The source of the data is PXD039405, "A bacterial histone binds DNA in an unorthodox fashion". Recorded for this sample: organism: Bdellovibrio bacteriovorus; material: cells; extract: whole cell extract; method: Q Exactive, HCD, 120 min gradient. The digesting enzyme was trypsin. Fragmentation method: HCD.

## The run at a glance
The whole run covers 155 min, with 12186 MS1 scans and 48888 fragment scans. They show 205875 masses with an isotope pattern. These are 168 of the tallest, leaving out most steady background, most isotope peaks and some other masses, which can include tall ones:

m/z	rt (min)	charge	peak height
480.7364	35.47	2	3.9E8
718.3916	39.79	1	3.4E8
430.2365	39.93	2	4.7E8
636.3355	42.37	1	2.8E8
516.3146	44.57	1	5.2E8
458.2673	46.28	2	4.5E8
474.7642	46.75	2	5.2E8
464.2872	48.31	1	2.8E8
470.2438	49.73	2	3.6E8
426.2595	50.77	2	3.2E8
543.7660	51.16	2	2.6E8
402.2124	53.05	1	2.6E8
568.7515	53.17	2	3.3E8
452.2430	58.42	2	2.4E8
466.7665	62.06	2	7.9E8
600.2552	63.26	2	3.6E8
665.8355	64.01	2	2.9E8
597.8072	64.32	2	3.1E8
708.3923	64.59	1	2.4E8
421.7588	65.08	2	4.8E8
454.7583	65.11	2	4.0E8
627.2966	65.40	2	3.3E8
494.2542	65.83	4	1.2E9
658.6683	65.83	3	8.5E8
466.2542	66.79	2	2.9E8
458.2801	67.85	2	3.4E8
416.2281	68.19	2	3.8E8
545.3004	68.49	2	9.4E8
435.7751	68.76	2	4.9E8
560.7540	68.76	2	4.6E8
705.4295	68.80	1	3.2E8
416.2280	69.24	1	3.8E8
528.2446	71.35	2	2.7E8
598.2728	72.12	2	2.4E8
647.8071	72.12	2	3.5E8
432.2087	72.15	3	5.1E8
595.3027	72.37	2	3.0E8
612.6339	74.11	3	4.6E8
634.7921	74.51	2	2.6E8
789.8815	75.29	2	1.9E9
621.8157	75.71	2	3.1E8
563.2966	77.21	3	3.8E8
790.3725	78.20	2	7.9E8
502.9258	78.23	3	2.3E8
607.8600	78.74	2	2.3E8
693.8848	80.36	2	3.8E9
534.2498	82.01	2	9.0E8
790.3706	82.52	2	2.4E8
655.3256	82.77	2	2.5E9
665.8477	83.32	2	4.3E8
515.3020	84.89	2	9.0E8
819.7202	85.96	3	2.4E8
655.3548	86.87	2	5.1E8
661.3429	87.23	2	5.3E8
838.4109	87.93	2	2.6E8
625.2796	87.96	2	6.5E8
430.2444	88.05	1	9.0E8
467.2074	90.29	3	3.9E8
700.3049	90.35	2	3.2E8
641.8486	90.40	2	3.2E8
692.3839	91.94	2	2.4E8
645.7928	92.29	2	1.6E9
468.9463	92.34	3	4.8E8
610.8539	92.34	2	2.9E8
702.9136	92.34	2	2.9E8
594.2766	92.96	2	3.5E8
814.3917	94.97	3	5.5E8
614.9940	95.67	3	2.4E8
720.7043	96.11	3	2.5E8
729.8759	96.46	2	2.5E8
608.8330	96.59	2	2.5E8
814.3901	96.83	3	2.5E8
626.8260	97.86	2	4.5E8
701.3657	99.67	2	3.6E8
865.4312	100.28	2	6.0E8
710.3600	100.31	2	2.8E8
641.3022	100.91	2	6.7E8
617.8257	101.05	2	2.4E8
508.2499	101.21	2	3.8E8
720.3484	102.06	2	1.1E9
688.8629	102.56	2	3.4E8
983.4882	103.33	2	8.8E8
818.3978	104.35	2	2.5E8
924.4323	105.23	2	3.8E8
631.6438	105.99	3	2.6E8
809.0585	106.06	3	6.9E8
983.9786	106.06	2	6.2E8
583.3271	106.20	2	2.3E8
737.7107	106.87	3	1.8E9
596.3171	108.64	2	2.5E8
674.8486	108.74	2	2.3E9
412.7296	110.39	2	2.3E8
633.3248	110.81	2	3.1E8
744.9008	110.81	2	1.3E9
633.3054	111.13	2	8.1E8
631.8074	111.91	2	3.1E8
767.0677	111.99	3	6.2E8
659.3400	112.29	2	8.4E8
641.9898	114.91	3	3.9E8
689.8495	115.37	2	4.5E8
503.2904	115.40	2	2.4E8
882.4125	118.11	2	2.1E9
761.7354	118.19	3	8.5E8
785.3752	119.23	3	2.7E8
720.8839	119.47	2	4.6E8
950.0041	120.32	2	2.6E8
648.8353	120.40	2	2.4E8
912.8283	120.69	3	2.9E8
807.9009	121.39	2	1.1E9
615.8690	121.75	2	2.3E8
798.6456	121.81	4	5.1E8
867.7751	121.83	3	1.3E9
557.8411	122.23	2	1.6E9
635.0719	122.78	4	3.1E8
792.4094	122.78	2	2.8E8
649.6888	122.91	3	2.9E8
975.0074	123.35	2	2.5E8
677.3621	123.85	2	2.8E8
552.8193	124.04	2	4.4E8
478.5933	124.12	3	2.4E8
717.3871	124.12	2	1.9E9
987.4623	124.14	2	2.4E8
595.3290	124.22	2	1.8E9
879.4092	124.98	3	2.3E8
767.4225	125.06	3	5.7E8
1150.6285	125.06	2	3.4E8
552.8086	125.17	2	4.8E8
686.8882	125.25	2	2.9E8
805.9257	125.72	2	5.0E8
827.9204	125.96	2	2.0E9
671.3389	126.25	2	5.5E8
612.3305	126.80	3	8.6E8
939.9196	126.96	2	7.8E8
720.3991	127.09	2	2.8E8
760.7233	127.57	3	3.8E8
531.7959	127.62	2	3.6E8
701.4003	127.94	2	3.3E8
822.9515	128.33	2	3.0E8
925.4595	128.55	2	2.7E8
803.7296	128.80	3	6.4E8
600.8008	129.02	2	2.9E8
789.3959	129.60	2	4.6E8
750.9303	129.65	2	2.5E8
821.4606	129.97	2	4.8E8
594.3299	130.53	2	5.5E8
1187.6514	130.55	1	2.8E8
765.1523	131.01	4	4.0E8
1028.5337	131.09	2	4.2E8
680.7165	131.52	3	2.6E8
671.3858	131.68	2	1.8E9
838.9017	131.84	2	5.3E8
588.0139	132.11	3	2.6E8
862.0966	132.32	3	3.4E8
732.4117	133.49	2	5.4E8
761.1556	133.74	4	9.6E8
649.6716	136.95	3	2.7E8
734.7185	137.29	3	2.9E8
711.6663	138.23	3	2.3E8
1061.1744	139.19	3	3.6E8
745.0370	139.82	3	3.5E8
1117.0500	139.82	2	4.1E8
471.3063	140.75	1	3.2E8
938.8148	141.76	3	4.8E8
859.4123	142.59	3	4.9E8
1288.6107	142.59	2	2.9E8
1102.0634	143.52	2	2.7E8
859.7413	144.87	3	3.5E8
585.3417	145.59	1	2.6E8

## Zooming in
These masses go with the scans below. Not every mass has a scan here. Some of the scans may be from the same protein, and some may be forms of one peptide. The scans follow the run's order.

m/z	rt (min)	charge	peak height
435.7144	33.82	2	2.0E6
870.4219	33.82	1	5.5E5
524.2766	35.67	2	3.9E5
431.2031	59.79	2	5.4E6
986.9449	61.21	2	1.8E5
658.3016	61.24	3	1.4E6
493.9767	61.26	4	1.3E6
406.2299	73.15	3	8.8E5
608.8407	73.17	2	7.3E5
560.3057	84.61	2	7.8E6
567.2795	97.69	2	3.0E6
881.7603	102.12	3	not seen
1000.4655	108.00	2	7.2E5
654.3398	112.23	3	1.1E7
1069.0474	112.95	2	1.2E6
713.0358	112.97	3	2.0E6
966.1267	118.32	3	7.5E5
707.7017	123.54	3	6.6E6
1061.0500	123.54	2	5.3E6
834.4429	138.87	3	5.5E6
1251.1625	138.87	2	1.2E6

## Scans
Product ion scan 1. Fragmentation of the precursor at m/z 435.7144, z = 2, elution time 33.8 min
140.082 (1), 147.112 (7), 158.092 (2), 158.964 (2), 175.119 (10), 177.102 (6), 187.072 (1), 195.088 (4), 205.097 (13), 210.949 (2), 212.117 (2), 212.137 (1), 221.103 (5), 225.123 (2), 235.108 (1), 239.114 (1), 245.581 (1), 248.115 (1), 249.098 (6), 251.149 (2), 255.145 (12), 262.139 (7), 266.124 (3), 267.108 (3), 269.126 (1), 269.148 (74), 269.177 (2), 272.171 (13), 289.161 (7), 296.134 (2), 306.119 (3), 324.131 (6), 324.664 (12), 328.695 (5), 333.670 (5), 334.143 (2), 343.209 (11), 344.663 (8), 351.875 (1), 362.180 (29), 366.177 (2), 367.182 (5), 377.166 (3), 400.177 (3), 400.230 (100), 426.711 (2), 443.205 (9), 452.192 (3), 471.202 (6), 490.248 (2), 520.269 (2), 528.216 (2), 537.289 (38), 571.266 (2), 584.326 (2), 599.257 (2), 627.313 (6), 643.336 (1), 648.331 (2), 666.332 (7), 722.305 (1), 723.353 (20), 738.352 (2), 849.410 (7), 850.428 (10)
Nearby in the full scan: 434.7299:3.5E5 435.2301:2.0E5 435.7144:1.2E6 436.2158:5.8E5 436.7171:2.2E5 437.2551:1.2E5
Assignments:
- y1+ +R, 175.119
- y2+ +P, 272.171
- y3+ +A, 343.209
- y4+ +G, 400.230
- y5+ +H, 537.289
- y5++, 269.148
- y6+ +E, 666.332
- y6++, 333.670
- y7+ +G, 723.353
- y7++, 362.180
- b2+ +FG, 205.097
- b3+ +E, 334.143
- b4+ +H, 471.202
- b5+ +G, 528.216
- b6+ +A, 599.257
- y1-NH3+, 158.092
- y2-NH3+, 255.145
- y6-H2O++, 324.664
- a2+, 177.102
- a4+, 443.205
- a6+, 571.266
- precursor-H2O++, 426.711
- GE internal, 187.072
- HG internal, 195.088
- EH-CO internal, 239.114
- EH-H2O internal, 249.098
- HGA internal, 266.124
- EH internal, 267.108
- GEH-H2O internal, 306.119
- GEH internal, 324.131
Potential peptides:
- FGEHGAPR [99%]

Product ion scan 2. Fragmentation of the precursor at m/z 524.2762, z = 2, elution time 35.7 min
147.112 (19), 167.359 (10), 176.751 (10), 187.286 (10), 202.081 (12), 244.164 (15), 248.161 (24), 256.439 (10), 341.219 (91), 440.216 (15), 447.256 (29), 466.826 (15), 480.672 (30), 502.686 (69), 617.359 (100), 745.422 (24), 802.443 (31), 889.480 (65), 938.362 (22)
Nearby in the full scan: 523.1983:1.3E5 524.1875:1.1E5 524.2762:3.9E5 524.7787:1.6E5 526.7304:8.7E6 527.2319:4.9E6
Assignments:
- y1+ +K, 147.112
- y2+ +T, 248.161
- y4+ +AQ, 447.256
- y6+ +GL, 617.359
- y8+ +GA, 745.422
- y9+ +G, 802.443
- y10+ +S, 889.480
- SGG internal, 202.081
Potential peptides:
- ASSGGAGLAQTK [99%]

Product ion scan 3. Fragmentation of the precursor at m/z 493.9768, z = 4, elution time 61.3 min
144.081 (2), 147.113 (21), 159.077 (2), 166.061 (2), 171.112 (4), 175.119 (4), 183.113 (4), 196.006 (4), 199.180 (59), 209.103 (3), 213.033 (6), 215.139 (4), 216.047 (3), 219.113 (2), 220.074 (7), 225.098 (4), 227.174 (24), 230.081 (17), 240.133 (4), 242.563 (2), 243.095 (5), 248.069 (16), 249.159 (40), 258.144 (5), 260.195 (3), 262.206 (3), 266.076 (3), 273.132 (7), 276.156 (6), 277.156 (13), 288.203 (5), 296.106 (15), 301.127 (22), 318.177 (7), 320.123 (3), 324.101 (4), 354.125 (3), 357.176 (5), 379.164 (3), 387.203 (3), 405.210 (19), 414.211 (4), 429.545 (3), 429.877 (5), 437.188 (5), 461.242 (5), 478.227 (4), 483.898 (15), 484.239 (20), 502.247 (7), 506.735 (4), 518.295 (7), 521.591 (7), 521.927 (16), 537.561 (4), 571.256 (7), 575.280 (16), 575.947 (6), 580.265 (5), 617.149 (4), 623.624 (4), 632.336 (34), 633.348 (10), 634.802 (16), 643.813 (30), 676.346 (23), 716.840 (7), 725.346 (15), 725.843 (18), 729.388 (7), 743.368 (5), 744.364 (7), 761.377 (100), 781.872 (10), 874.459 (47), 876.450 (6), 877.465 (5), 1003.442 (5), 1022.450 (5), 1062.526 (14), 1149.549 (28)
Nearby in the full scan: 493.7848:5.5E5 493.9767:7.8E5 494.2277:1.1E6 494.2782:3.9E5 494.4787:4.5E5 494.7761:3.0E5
Assignments:
- y1+ +K, 147.113
- y2+ +E, 276.156
- y4+ +PE, 502.247
- y6+ +AR, 729.388
- y7+ +F, 876.450
- y9+ +GE, 1062.526
- y10+ +S, 1149.549
- y10++, 575.280
- y11++ +H, 643.813
- y11+++, 429.545
- y12++ +Y, 725.346
- y12+++, 483.898
- y13++ +L, 781.872
- y13+++, 521.591
- y14+++ +Y, 575.947
- b2+ +SC[+57.0215], 248.069
- y2-H2O+, 258.144
- y4-H2O+, 484.239
- y11-H2O++, 634.802
- y12-NH3++, 716.840
- a2+, 220.074
- LYH internal, 414.211
- C[+57.0215]YL internal, 437.188
- y11+++ 13C, 429.877
- y12++ 13C, 725.843
Potential peptides:
- SC[+57.0215]YLYHSGEFARPEEK [99%]
Apparently also in the isolation window: ILENLSGNK/2 at m/z 494.28, with b2+ 227.174, y3+ 318.177, y4+ 405.210, y5+ 518.295, y6+ 632.336, y7+ 761.377, y8+ 874.459

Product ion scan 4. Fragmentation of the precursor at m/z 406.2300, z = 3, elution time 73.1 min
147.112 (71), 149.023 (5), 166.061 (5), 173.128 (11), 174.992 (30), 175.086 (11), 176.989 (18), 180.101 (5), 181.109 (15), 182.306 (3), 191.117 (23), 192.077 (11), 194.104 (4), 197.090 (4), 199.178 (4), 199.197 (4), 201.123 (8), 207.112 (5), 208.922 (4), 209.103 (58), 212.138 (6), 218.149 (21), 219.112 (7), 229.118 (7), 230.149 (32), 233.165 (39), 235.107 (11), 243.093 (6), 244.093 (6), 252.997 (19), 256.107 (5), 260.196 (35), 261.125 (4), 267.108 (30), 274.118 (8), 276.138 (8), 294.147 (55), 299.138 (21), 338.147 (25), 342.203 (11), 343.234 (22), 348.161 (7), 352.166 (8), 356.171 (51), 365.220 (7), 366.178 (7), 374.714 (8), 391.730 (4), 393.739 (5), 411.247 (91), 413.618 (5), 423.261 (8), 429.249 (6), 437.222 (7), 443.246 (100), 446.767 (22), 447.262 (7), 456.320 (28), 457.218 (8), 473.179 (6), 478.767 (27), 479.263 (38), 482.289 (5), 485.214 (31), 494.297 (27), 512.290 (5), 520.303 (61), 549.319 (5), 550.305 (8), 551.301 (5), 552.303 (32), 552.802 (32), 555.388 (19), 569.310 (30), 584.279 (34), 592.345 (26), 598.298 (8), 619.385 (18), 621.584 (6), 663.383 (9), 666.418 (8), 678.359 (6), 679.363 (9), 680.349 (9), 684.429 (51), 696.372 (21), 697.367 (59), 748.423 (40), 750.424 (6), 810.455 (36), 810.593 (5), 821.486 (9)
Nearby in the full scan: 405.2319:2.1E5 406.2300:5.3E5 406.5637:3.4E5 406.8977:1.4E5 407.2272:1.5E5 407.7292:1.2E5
Assignments:
- y1+ +K, 147.112
- y2+ +M[+15.9949], 294.147
- y5+ +VLL, 619.385
- y6+ +E, 748.423
- y6++, 374.714
- y7++ +H, 443.246
- y8++ +A, 478.767
- y9++ +F, 552.303
- b5+, 598.298
- b6+ +V, 697.367
- b7+ +L, 810.455
- y2-CH4SO+, 230.149
- y2-H2O+, 276.138
- y3-CH4SO+, 343.234
- y4-CH4SO+, 456.320
- y5-CH4SO+, 555.388
- y6-CH4SO+, 684.429
- y7-CH4SO+, 821.486
- y7-CH4SO++, 411.247
- y8-CH4SO++, 446.767
- y9-CH4SO++, 520.303
- b6-H2O+, 679.363
- a2+, 233.165
- AHE internal, 338.147
- EVL internal, 342.203
- FAH internal, 356.171
- HEV internal, 366.178
- HEVL internal, 479.263
- FAHE internal, 485.214
- y9++ 13C, 552.802
Potential peptides:
- IFAHEVLLM[+15.9949]K [99%]

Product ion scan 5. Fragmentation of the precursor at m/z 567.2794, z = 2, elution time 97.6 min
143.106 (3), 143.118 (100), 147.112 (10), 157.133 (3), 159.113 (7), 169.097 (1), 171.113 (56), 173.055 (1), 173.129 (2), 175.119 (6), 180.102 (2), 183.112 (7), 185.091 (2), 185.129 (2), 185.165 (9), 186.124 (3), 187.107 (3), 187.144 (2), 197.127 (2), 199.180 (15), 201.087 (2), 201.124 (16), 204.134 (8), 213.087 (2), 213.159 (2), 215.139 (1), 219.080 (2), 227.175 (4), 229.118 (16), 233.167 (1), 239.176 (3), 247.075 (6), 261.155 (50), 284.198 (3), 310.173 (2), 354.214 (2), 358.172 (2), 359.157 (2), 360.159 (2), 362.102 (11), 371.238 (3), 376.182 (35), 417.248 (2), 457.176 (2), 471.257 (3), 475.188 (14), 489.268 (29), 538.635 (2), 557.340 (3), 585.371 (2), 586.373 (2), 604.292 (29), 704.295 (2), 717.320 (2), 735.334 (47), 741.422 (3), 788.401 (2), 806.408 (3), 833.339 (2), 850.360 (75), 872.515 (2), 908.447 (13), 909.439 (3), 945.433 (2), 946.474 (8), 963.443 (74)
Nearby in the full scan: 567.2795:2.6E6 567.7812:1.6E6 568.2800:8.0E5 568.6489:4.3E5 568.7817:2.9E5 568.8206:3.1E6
Assignments:
- y1+ +K, 147.112
- y2+ +G, 204.134
- y3+ +G, 261.155
- y4+ +D, 376.182
- y5+ +L, 489.268
- y6+ +D, 604.292
- y7+ +M, 735.334
- y8+ +D, 850.360
- y9+ +L, 963.443
- b2+ +AV, 171.113
- b3+ +L, 284.198
- y2-H2O+, 186.124
- y2-NH3+, 187.107
- y4-H2O+, 358.172
- y4-NH3+, 359.157
- y5-H2O+, 471.257
- y7-H2O+, 717.320
- y8-NH3+, 833.339
- y9-H2O+, 945.433
- a2+, 143.118
- DG internal, 173.055
- VL-CO internal, 185.165
- LD-CO internal, 201.124
- VL internal, 213.159
- DM-CO internal, 219.080
- LD internal, 229.118
- DM internal, 247.075
- LDM internal, 360.159
- DMD internal, 362.102
- LDMD internal, 475.188
Potential peptides:
- AVLDMDLDGGK [99%]

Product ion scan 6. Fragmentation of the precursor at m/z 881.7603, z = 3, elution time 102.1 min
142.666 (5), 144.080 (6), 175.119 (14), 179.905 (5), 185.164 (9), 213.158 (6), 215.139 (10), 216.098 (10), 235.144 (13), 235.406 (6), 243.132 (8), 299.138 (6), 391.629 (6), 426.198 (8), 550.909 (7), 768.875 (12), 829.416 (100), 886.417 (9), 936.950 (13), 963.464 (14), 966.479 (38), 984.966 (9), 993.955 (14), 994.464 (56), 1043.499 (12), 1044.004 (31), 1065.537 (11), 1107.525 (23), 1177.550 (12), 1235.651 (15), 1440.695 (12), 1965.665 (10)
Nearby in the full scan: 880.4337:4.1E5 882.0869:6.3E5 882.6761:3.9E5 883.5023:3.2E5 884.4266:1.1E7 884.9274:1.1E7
Assignments:
- y1+ +R, 175.119
- y8+, 829.416
- y9+ +H, 966.479
- y10+ +V, 1065.537
- y12+ +GL, 1235.651
- y15++ +GED, 768.875
- y19++, 993.955
- y20++ +V, 1043.499
- b2+ +LT, 215.139
- b11+, 1107.525
- b20++, 984.966
- b24++, 1177.550
- LV-CO internal, 185.164
- LV internal, 213.158
- TN internal, 216.098
Potential peptides:
- LTNTGAVDTSFGEDGLVHPGGNLTDR [90%]

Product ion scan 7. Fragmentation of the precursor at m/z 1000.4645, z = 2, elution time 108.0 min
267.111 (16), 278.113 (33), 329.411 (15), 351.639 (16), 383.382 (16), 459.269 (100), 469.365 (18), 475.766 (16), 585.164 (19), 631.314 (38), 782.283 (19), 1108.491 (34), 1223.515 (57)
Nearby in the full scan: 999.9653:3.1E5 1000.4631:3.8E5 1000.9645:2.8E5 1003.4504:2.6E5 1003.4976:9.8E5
Assignments:
- y4+, 459.269
- y6+ +GD, 631.314
- y10+, 1108.491
- y11+ +D, 1223.515
- b2+ +YN, 278.113
Potential peptides:
- YNLNGTLDNTFDGDGVQR selected as M+1 [90%]

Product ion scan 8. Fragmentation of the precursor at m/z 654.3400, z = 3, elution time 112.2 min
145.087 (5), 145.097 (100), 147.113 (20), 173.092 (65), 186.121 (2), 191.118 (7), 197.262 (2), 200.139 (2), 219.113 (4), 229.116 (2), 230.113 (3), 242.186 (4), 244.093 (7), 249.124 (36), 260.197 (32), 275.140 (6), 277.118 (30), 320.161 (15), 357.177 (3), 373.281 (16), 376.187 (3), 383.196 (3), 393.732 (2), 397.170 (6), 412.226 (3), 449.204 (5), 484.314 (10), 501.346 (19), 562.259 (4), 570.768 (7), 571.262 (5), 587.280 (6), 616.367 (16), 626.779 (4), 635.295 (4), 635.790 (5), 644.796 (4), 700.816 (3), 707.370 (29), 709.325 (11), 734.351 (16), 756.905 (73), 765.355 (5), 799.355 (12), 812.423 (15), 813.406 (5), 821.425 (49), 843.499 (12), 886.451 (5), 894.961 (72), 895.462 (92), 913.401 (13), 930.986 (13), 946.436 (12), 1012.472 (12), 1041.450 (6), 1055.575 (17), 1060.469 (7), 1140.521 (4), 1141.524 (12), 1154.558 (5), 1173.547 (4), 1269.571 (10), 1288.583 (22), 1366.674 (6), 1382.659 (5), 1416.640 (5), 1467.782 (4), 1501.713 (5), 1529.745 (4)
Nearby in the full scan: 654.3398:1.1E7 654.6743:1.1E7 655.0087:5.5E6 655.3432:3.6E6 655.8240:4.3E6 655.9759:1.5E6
Assignments:
- y1+ +K, 147.113
- y2+ +L, 260.197
- y3+ +L, 373.281
- y4+ +Q, 501.346
- y5+ +D, 616.367
- y7+ +NL, 843.499
- y9+ +PD, 1055.575
- y12++ +SRD, 707.370
- y13++ +V, 756.905
- y14++ +E, 821.425
- y15++ +F, 894.961
- b2+ +TA, 173.092
- b3+ +F, 320.161
- b4+ +E, 449.204
- y2-H2O+, 242.186
- y4-NH3+, 484.314
- y14-H2O++, 812.423
- y15-NH3++, 886.451
- a2+, 145.097
- AF-CO internal, 191.118
- AF internal, 219.113
- DQ internal, 244.093
- FE-CO internal, 249.124
- FE internal, 277.118
- LDQ internal, 357.177
- FEV internal, 376.187
- y15++ 13C, 895.462
Potential peptides:
- TAFEVSRDPDNLDQLLK [99%]

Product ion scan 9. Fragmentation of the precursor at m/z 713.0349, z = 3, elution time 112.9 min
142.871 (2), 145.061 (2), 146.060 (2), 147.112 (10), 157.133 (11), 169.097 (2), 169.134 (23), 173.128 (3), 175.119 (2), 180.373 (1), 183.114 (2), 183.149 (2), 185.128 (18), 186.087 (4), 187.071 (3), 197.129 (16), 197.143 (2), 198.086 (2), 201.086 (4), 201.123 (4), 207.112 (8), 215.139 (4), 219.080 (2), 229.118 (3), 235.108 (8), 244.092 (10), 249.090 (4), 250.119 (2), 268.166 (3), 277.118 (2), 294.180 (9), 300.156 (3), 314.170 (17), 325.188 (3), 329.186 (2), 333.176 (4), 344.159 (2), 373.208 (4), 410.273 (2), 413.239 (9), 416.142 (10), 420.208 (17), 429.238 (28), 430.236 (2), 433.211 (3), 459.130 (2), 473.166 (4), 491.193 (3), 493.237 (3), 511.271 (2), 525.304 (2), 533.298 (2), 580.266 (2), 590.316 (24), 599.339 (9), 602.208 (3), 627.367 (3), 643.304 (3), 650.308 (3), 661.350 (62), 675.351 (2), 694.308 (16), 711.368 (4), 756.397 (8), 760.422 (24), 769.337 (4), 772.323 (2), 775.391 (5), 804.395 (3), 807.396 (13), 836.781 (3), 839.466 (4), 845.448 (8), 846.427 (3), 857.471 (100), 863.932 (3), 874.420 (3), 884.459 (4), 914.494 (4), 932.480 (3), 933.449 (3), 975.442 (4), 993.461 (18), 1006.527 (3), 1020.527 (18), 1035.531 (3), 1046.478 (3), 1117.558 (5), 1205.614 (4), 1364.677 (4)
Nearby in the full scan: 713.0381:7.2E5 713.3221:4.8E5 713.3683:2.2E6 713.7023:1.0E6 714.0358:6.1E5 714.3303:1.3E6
Assignments:
- y1+ +K, 147.112
- y3+ +GE, 333.176
- y4+ +S, 420.208
- y5+ +L, 533.298
- y6+ +G, 590.316
- y7+ +A, 661.350
- y8+ +V, 760.422
- y9+ +P, 857.471
- y9++, 429.238
- y10+ +Y, 1020.527
- y12+ +GQ, 1205.614
- b2+ +LA, 185.128
- b3+ +E, 314.170
- b4+ +V, 413.239
- b6+ +LT, 627.367
- b8+ +M[+15.9949]A, 845.448
- b9+ +S, 932.480
- b11+ +GQ, 1117.558
- y9-H2O+, 839.466
- b7-H2O+, 756.397
- a2+, 157.133
- SG internal, 145.061
- PV-CO internal, 169.134
- LS-CO internal, 173.128
- LS-H2O internal, 183.114
- GQ internal, 186.087
- GE internal, 187.071
- PV internal, 197.129
- AE internal, 201.086
- LS internal, 201.123
- LT internal, 215.139
- M[+15.9949]A internal, 219.080
- EV internal, 229.118
- TM[+15.9949] internal, 249.090
- PVA internal, 268.166
- AEV internal, 300.156
- PVAG internal, 325.188
- ASGQ internal, 344.159
- LTM[+15.9949]A internal, 433.211
- PVAGLS internal, 525.304
Potential peptides:
- LAEVLTM[+15.9949]ASGQYPVAGLSGEK [99%]

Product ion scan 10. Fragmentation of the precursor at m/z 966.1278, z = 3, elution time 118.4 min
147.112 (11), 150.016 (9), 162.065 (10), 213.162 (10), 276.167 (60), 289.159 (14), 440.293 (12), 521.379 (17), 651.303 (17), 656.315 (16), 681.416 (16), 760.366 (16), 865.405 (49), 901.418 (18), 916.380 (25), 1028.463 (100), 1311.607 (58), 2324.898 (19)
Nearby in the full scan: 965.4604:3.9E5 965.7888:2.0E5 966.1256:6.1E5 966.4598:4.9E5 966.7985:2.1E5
Assignments:
- y2+ +TR, 276.167
- y8+, 865.405
- y9+ +Y, 1028.463
- y12+ +PSV, 1311.607
- y12++, 656.315
- y7-H2O+, 760.366
Potential peptides:
- LSYEQVVASGYVSSNPSVYSQSTADTR selected as M+1 [60%]

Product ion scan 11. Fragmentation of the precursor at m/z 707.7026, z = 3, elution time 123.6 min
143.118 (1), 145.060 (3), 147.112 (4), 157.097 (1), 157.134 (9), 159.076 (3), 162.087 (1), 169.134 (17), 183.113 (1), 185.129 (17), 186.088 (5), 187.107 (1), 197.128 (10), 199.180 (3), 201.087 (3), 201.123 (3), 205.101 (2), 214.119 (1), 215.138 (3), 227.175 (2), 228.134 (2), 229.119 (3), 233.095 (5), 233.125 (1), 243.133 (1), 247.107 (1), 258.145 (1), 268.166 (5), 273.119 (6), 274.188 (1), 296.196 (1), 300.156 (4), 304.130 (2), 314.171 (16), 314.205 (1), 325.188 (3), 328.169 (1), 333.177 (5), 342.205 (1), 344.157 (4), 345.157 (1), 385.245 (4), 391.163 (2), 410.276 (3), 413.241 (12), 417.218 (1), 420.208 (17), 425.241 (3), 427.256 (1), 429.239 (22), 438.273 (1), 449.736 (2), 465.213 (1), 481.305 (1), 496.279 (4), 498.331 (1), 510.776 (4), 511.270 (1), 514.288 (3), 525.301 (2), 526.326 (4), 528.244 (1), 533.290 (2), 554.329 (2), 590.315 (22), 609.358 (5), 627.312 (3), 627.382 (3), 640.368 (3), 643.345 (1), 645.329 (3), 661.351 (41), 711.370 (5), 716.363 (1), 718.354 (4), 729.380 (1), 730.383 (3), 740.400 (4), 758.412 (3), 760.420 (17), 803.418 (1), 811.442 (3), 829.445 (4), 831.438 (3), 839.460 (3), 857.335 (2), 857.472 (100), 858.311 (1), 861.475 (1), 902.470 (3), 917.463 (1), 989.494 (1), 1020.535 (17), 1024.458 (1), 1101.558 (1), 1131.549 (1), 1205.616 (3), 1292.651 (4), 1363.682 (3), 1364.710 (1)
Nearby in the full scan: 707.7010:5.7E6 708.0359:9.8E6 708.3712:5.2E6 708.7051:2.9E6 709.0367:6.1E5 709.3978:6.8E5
Against scan 9, the neutral mass is about 16.00 Da lighter. Recurring here: scan 9's y5+, y6+, y7+, y8+, y9+, y9++, y10+ and y12+. Moved by the same mass: that scan's b8+ to 829.445, b11+ to 1101.558.
Assignments:
- y1+ +K, 147.112
- y3+ +GE, 333.177
- y4+ +S, 420.208
- y5+ +L, 533.290
- y6+ +G, 590.315
- y7+ +A, 661.351
- y8+ +V, 760.420
- y9+ +P, 857.472
- y9++, 429.239
- y10+ +Y, 1020.535
- y10++, 510.776
- y12+ +GQ, 1205.616
- y13+ +S, 1292.651
- y14+ +A, 1363.682
- b2+ +LA, 185.129
- b3+ +E, 314.171
- b4+ +V, 413.241
- b5+ +L, 526.326
- b7+ +TM, 758.412
- b8+ +A, 829.445
- b11+ +SGQ, 1101.558
- y2-H2O+, 258.145
- y7-H2O+, 643.345
- y9-H2O+, 839.460
- b6-H2O+, 609.358
- b7-H2O+, 740.400
- b8-H2O+, 811.442
- a2+, 157.134
- a4+, 385.245
- a5+, 498.331
- SG internal, 145.060
- AS internal, 159.076
- PV-CO internal, 169.134
- LS-H2O internal, 183.113
- GQ internal, 186.088
- PV internal, 197.128
- AE internal, 201.087
- LS internal, 201.123
- TM-CO internal, 205.101
- LT internal, 215.138
- VAG internal, 228.134
- EV internal, 229.119
- TM internal, 233.095
- PVA internal, 268.166
- SGQ internal, 273.119
- VLT-H2O internal, 296.196
- AEV internal, 300.156
- TMA internal, 304.130
- VLT internal, 314.205
- PVAG internal, 325.188
- EVL internal, 342.205
- ASGQ internal, 344.157
- TMAS internal, 391.163
- LTMA internal, 417.218
- PVAGL internal, 438.273
- PVAGLS internal, 525.301
Potential peptides:
- LAEVLTMASGQYPVAGLSGEK [99%]

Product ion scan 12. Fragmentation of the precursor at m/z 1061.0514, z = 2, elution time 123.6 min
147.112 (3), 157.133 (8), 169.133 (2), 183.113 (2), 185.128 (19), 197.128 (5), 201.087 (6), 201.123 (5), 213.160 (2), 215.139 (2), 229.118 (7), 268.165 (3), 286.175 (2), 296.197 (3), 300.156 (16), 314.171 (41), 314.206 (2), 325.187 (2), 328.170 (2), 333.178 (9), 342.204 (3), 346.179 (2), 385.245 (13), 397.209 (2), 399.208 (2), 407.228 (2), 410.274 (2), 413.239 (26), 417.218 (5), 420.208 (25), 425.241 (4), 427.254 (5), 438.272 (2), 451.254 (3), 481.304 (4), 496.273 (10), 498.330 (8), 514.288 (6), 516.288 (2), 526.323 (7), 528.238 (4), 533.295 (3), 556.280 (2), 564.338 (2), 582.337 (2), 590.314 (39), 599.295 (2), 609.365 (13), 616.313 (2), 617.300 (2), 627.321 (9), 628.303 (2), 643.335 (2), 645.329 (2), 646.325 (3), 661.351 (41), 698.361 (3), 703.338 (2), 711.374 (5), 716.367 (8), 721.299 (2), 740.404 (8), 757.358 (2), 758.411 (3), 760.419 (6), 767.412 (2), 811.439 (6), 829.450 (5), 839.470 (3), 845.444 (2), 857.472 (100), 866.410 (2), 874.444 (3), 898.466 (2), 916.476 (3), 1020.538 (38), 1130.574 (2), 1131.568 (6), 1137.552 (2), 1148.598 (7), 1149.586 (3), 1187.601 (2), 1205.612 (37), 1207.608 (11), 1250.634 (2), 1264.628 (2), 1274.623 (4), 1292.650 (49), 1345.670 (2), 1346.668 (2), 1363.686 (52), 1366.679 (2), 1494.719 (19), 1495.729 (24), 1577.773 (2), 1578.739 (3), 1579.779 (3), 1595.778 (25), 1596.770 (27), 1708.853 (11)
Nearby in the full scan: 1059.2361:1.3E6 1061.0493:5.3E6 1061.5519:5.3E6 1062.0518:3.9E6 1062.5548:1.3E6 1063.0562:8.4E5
Same neutral mass as scan 11, in a different charge state and at about the same time. The peaks in common include that scan's y6+, y7+, y8+, y9+, y10+, y12+, y13+ and y14+.
Assignments:
- y1+ +K, 147.112
- y3+ +GE, 333.178
- y4+ +S, 420.208
- y5+ +L, 533.295
- y6+ +G, 590.314
- y7+ +A, 661.351
- y8+ +V, 760.419
- y9+ +P, 857.472
- y10+ +Y, 1020.538
- y11+ +Q, 1148.598
- y12+ +G, 1205.612
- y13+ +S, 1292.650
- y14+ +A, 1363.686
- y15+ +M, 1494.719
- y16+ +T, 1595.778
- y17+ +L, 1708.853
- b2+ +LA, 185.128
- b3+ +E, 314.171
- b4+ +V, 413.239
- b5+ +L, 526.323
- b7+ +TM, 758.411
- b8+ +A, 829.450
- b9+ +S, 916.476
- b12+ +GQY, 1264.628
- y7-H2O+, 643.335
- y9-H2O+, 839.470
- y11-H2O+, 1130.574
- y11-NH3+, 1131.568
- y12-H2O+, 1187.601
- y13-H2O+, 1274.623
- y14-H2O+, 1345.670
- y14-NH3+, 1346.668
- y16-H2O+, 1577.773
- y16-NH3+, 1578.739
- b6-H2O+, 609.365
- b7-H2O+, 740.404
- b8-H2O+, 811.439
- b9-H2O+, 898.466
- a2+, 157.133
- a3+, 286.175
- a4+, 385.245
- a5+, 498.330
- PV-CO internal, 169.133
- LS-H2O internal, 183.113
- PV internal, 197.128
- AE internal, 201.087
- LS internal, 201.123
- VL internal, 213.160
- LT internal, 215.139
- EV internal, 229.118
- PVA internal, 268.165
- VLT-H2O internal, 296.197
- AEV internal, 300.156
- VLT internal, 314.206
- PVAG internal, 325.187
- LTM-H2O internal, 328.170
- EVL internal, 342.204
- LTM internal, 346.179
- LTMA internal, 417.218
- PVAGL internal, 438.272
- y15+ 13C, 1495.729
- y16+ 13C, 1596.770
Potential peptides:
- LAEVLTMASGQYPVAGLSGEK [99%]

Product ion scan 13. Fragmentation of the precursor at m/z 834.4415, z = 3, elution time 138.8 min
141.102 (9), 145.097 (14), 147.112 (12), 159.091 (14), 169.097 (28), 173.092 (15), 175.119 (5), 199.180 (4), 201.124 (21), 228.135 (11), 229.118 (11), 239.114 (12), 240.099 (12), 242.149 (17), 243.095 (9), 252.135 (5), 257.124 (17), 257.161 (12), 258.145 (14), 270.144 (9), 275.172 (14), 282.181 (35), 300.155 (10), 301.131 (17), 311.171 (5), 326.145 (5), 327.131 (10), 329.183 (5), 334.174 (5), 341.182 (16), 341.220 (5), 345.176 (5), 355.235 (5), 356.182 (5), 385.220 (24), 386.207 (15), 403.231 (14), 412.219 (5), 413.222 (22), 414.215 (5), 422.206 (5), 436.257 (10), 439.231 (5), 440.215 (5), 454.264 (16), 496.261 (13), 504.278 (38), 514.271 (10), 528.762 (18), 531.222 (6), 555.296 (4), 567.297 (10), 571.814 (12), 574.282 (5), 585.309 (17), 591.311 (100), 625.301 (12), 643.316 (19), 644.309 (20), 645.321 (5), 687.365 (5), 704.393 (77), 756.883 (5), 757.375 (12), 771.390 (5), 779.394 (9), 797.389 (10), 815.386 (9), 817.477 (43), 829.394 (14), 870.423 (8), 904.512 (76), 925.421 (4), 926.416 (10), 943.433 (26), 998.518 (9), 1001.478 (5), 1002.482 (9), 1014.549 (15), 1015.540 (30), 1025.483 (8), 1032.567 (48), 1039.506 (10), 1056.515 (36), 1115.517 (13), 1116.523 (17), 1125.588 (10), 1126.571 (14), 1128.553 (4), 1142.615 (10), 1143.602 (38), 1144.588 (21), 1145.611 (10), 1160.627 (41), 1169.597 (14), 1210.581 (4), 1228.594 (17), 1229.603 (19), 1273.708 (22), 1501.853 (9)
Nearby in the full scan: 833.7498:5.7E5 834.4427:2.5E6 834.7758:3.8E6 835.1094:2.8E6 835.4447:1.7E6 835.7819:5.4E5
Assignments:
- y1+ +K, 147.112
- y2+ +Q, 275.172
- y3+ +Q, 403.231
- y4+ +T, 504.278
- y5+ +S, 591.311
- y6+ +L, 704.393
- y7+ +L, 817.477
- y8+ +S, 904.512
- y9+ +Q, 1032.567
- y10+ +Q, 1160.627
- y11+ +L, 1273.708
- b2+ +AT, 173.092
- b3+ +P, 270.144
- b4+ +A, 341.182
- b5+ +L, 454.264
- b6+ +M, 585.309
- b8+ +TE, 815.386
- b9+ +W, 1001.478
- b10+ +N, 1115.517
- b11+ +L, 1228.594
- y2-H2O+, 257.161
- y2-NH3+, 258.145
- y3-H2O+, 385.220
- y3-NH3+, 386.207
- y5-NH3+, 574.282
- y6-NH3+, 687.365
- y9-H2O+, 1014.549
- y9-NH3+, 1015.540
- y10-H2O+, 1142.615
- y10-NH3+, 1143.602
- y10-H2O++, 571.814
- b3-H2O+, 252.135
- b5-H2O+, 436.257
- b6-H2O+, 567.297
- b8-H2O+, 797.389
- b11-H2O+, 1210.581
- a2+, 145.097
- a3+, 242.149
- PA-CO internal, 141.102
- PA internal, 169.097
- SL internal, 201.124
- NL internal, 228.135
- QQ internal, 257.124
- PAL internal, 282.181
- WN internal, 301.131
- QSL-H2O internal, 311.171
- QSL internal, 329.183
- NLL internal, 341.220
- LLQ internal, 355.235
- PALM internal, 413.222
- WNL internal, 414.215
- PALMT internal, 514.271
- TEWN internal, 531.222
- PALMTE internal, 643.316
- immonium W, 159.091
- b10+ 13C, 1116.523
- b11+ 13C, 1229.603
Potential peptides:
- ATPALMTEWNLLQQSLLSTQQK [99%]

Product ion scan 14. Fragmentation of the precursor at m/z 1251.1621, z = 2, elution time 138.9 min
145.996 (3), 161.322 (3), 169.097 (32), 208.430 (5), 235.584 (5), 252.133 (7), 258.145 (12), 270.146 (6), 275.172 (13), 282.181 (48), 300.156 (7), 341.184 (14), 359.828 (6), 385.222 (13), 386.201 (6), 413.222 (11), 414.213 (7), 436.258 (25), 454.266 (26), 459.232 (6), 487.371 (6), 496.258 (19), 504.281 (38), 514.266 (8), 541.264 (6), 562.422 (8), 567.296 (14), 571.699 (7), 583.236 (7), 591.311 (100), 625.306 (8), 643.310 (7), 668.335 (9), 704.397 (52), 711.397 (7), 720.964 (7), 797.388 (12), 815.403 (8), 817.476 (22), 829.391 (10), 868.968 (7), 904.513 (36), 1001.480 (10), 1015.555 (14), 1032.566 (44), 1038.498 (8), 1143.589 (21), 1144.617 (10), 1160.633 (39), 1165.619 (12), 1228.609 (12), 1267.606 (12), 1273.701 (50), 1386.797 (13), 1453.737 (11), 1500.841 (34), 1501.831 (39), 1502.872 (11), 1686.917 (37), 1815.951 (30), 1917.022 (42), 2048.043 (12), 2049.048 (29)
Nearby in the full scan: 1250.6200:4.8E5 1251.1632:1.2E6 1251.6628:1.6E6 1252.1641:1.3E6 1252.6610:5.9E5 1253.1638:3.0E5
Same neutral mass as scan 13, in a different charge state and at about the same time. The peaks in common include scan 13's y4+, y5+, y6+, y7+, y8+, y9+, y10+ and y11+.
Assignments:
- y2+ +QK, 275.172
- y4+ +TQ, 504.281
- y5+ +S, 591.311
- y6+ +L, 704.397
- y7+ +L, 817.476
- y8+ +S, 904.513
- y9+ +Q, 1032.566
- y10+ +Q, 1160.633
- y11+ +L, 1273.701
- y12+ +L, 1386.797
- y13+ +N, 1500.841
- y14+ +W, 1686.917
- y15+ +E, 1815.951
- y16+ +T, 1917.022
- y17+ +M, 2048.043
- b3+ +ATP, 270.146
- b4+ +A, 341.184
- b5+ +L, 454.266
- b8+ +MTE, 815.403
- b9+ +W, 1001.480
- b11+ +NL, 1228.609
- y2-NH3+, 258.145
- y3-H2O+, 385.222
- y3-NH3+, 386.201
- y9-NH3+, 1015.555
- y10-NH3+, 1143.589
- b3-H2O+, 252.133
- b5-H2O+, 436.258
- b6-H2O+, 567.296
- b7-H2O+, 668.335
- b8-H2O+, 797.388
- PA internal, 169.097
- PAL internal, 282.181
- PALM internal, 413.222
- WNL internal, 414.213
- PALMTE internal, 643.310
Potential peptides:
- ATPALMTEWNLLQQSLLSTQQK [99%]

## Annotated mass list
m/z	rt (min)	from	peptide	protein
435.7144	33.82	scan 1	FGEHGAPR	pilT
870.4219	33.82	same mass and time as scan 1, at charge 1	FGEHGAPR	pilT
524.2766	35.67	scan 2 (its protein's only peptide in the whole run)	ASSGGAGLAQTK	Subtilisin like serine protease (Q6MK66) (rests on one peptide)
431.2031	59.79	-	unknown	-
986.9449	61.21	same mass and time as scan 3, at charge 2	SC[+57.0215]YLYHSGEFARPEEK	pilT
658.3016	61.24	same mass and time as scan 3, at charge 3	SC[+57.0215]YLYHSGEFARPEEK	pilT
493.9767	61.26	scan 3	SC[+57.0215]YLYHSGEFARPEEK	pilT
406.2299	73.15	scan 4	IFAHEVLLM[+15.9949]K	pilT
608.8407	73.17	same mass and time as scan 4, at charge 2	IFAHEVLLM[+15.9949]K	pilT
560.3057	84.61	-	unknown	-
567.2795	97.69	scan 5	AVLDMDLDGGK	pilT
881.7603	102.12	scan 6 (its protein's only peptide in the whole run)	LTNTGAVDTSFGEDGLVHPGGNLTDR	Uncharacterized protein (Q6MLW5) (rests on one peptide)
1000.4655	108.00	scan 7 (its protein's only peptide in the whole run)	YNLNGTLDNTFDGDGVQR selected as M+1	Uncharacterized protein (Q6MLW5) (rests on one peptide)
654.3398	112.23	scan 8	TAFEVSRDPDNLDQLLK	pilT
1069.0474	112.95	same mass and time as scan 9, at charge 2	LAEVLTM[+15.9949]ASGQYPVAGLSGEK	pilT
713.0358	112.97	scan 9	LAEVLTM[+15.9949]ASGQYPVAGLSGEK	pilT
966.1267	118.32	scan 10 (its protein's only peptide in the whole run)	LSYEQVVASGYVSSNPSVYSQSTADTR selected as M+1 (uncertain)	Subtilisin like serine protease (Q6MK66), if the peptide is right (rests on one peptide)
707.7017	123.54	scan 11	LAEVLTMASGQYPVAGLSGEK	pilT
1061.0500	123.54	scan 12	LAEVLTMASGQYPVAGLSGEK	pilT
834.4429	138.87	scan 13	ATPALMTEWNLLQQSLLSTQQK	pilT
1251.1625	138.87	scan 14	ATPALMTEWNLLQQSLLSTQQK	pilT

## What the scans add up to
- Scans 1, 3, 4, 5, 8, 9, 11, 12, 13 and 14: 7 peptides of PilT twitching motility protein PilT (pilT, Q6MMW3). These scans cover residues 39-60, 93-103, 168-183, 241-279 and 327-343 of its 347 residues.
- Scans 6 and 7: 2 peptides of Uncharacterized protein (Bd1888, Q6MLW5). These scans cover residues 340-357 and 760-785 of its 873 residues.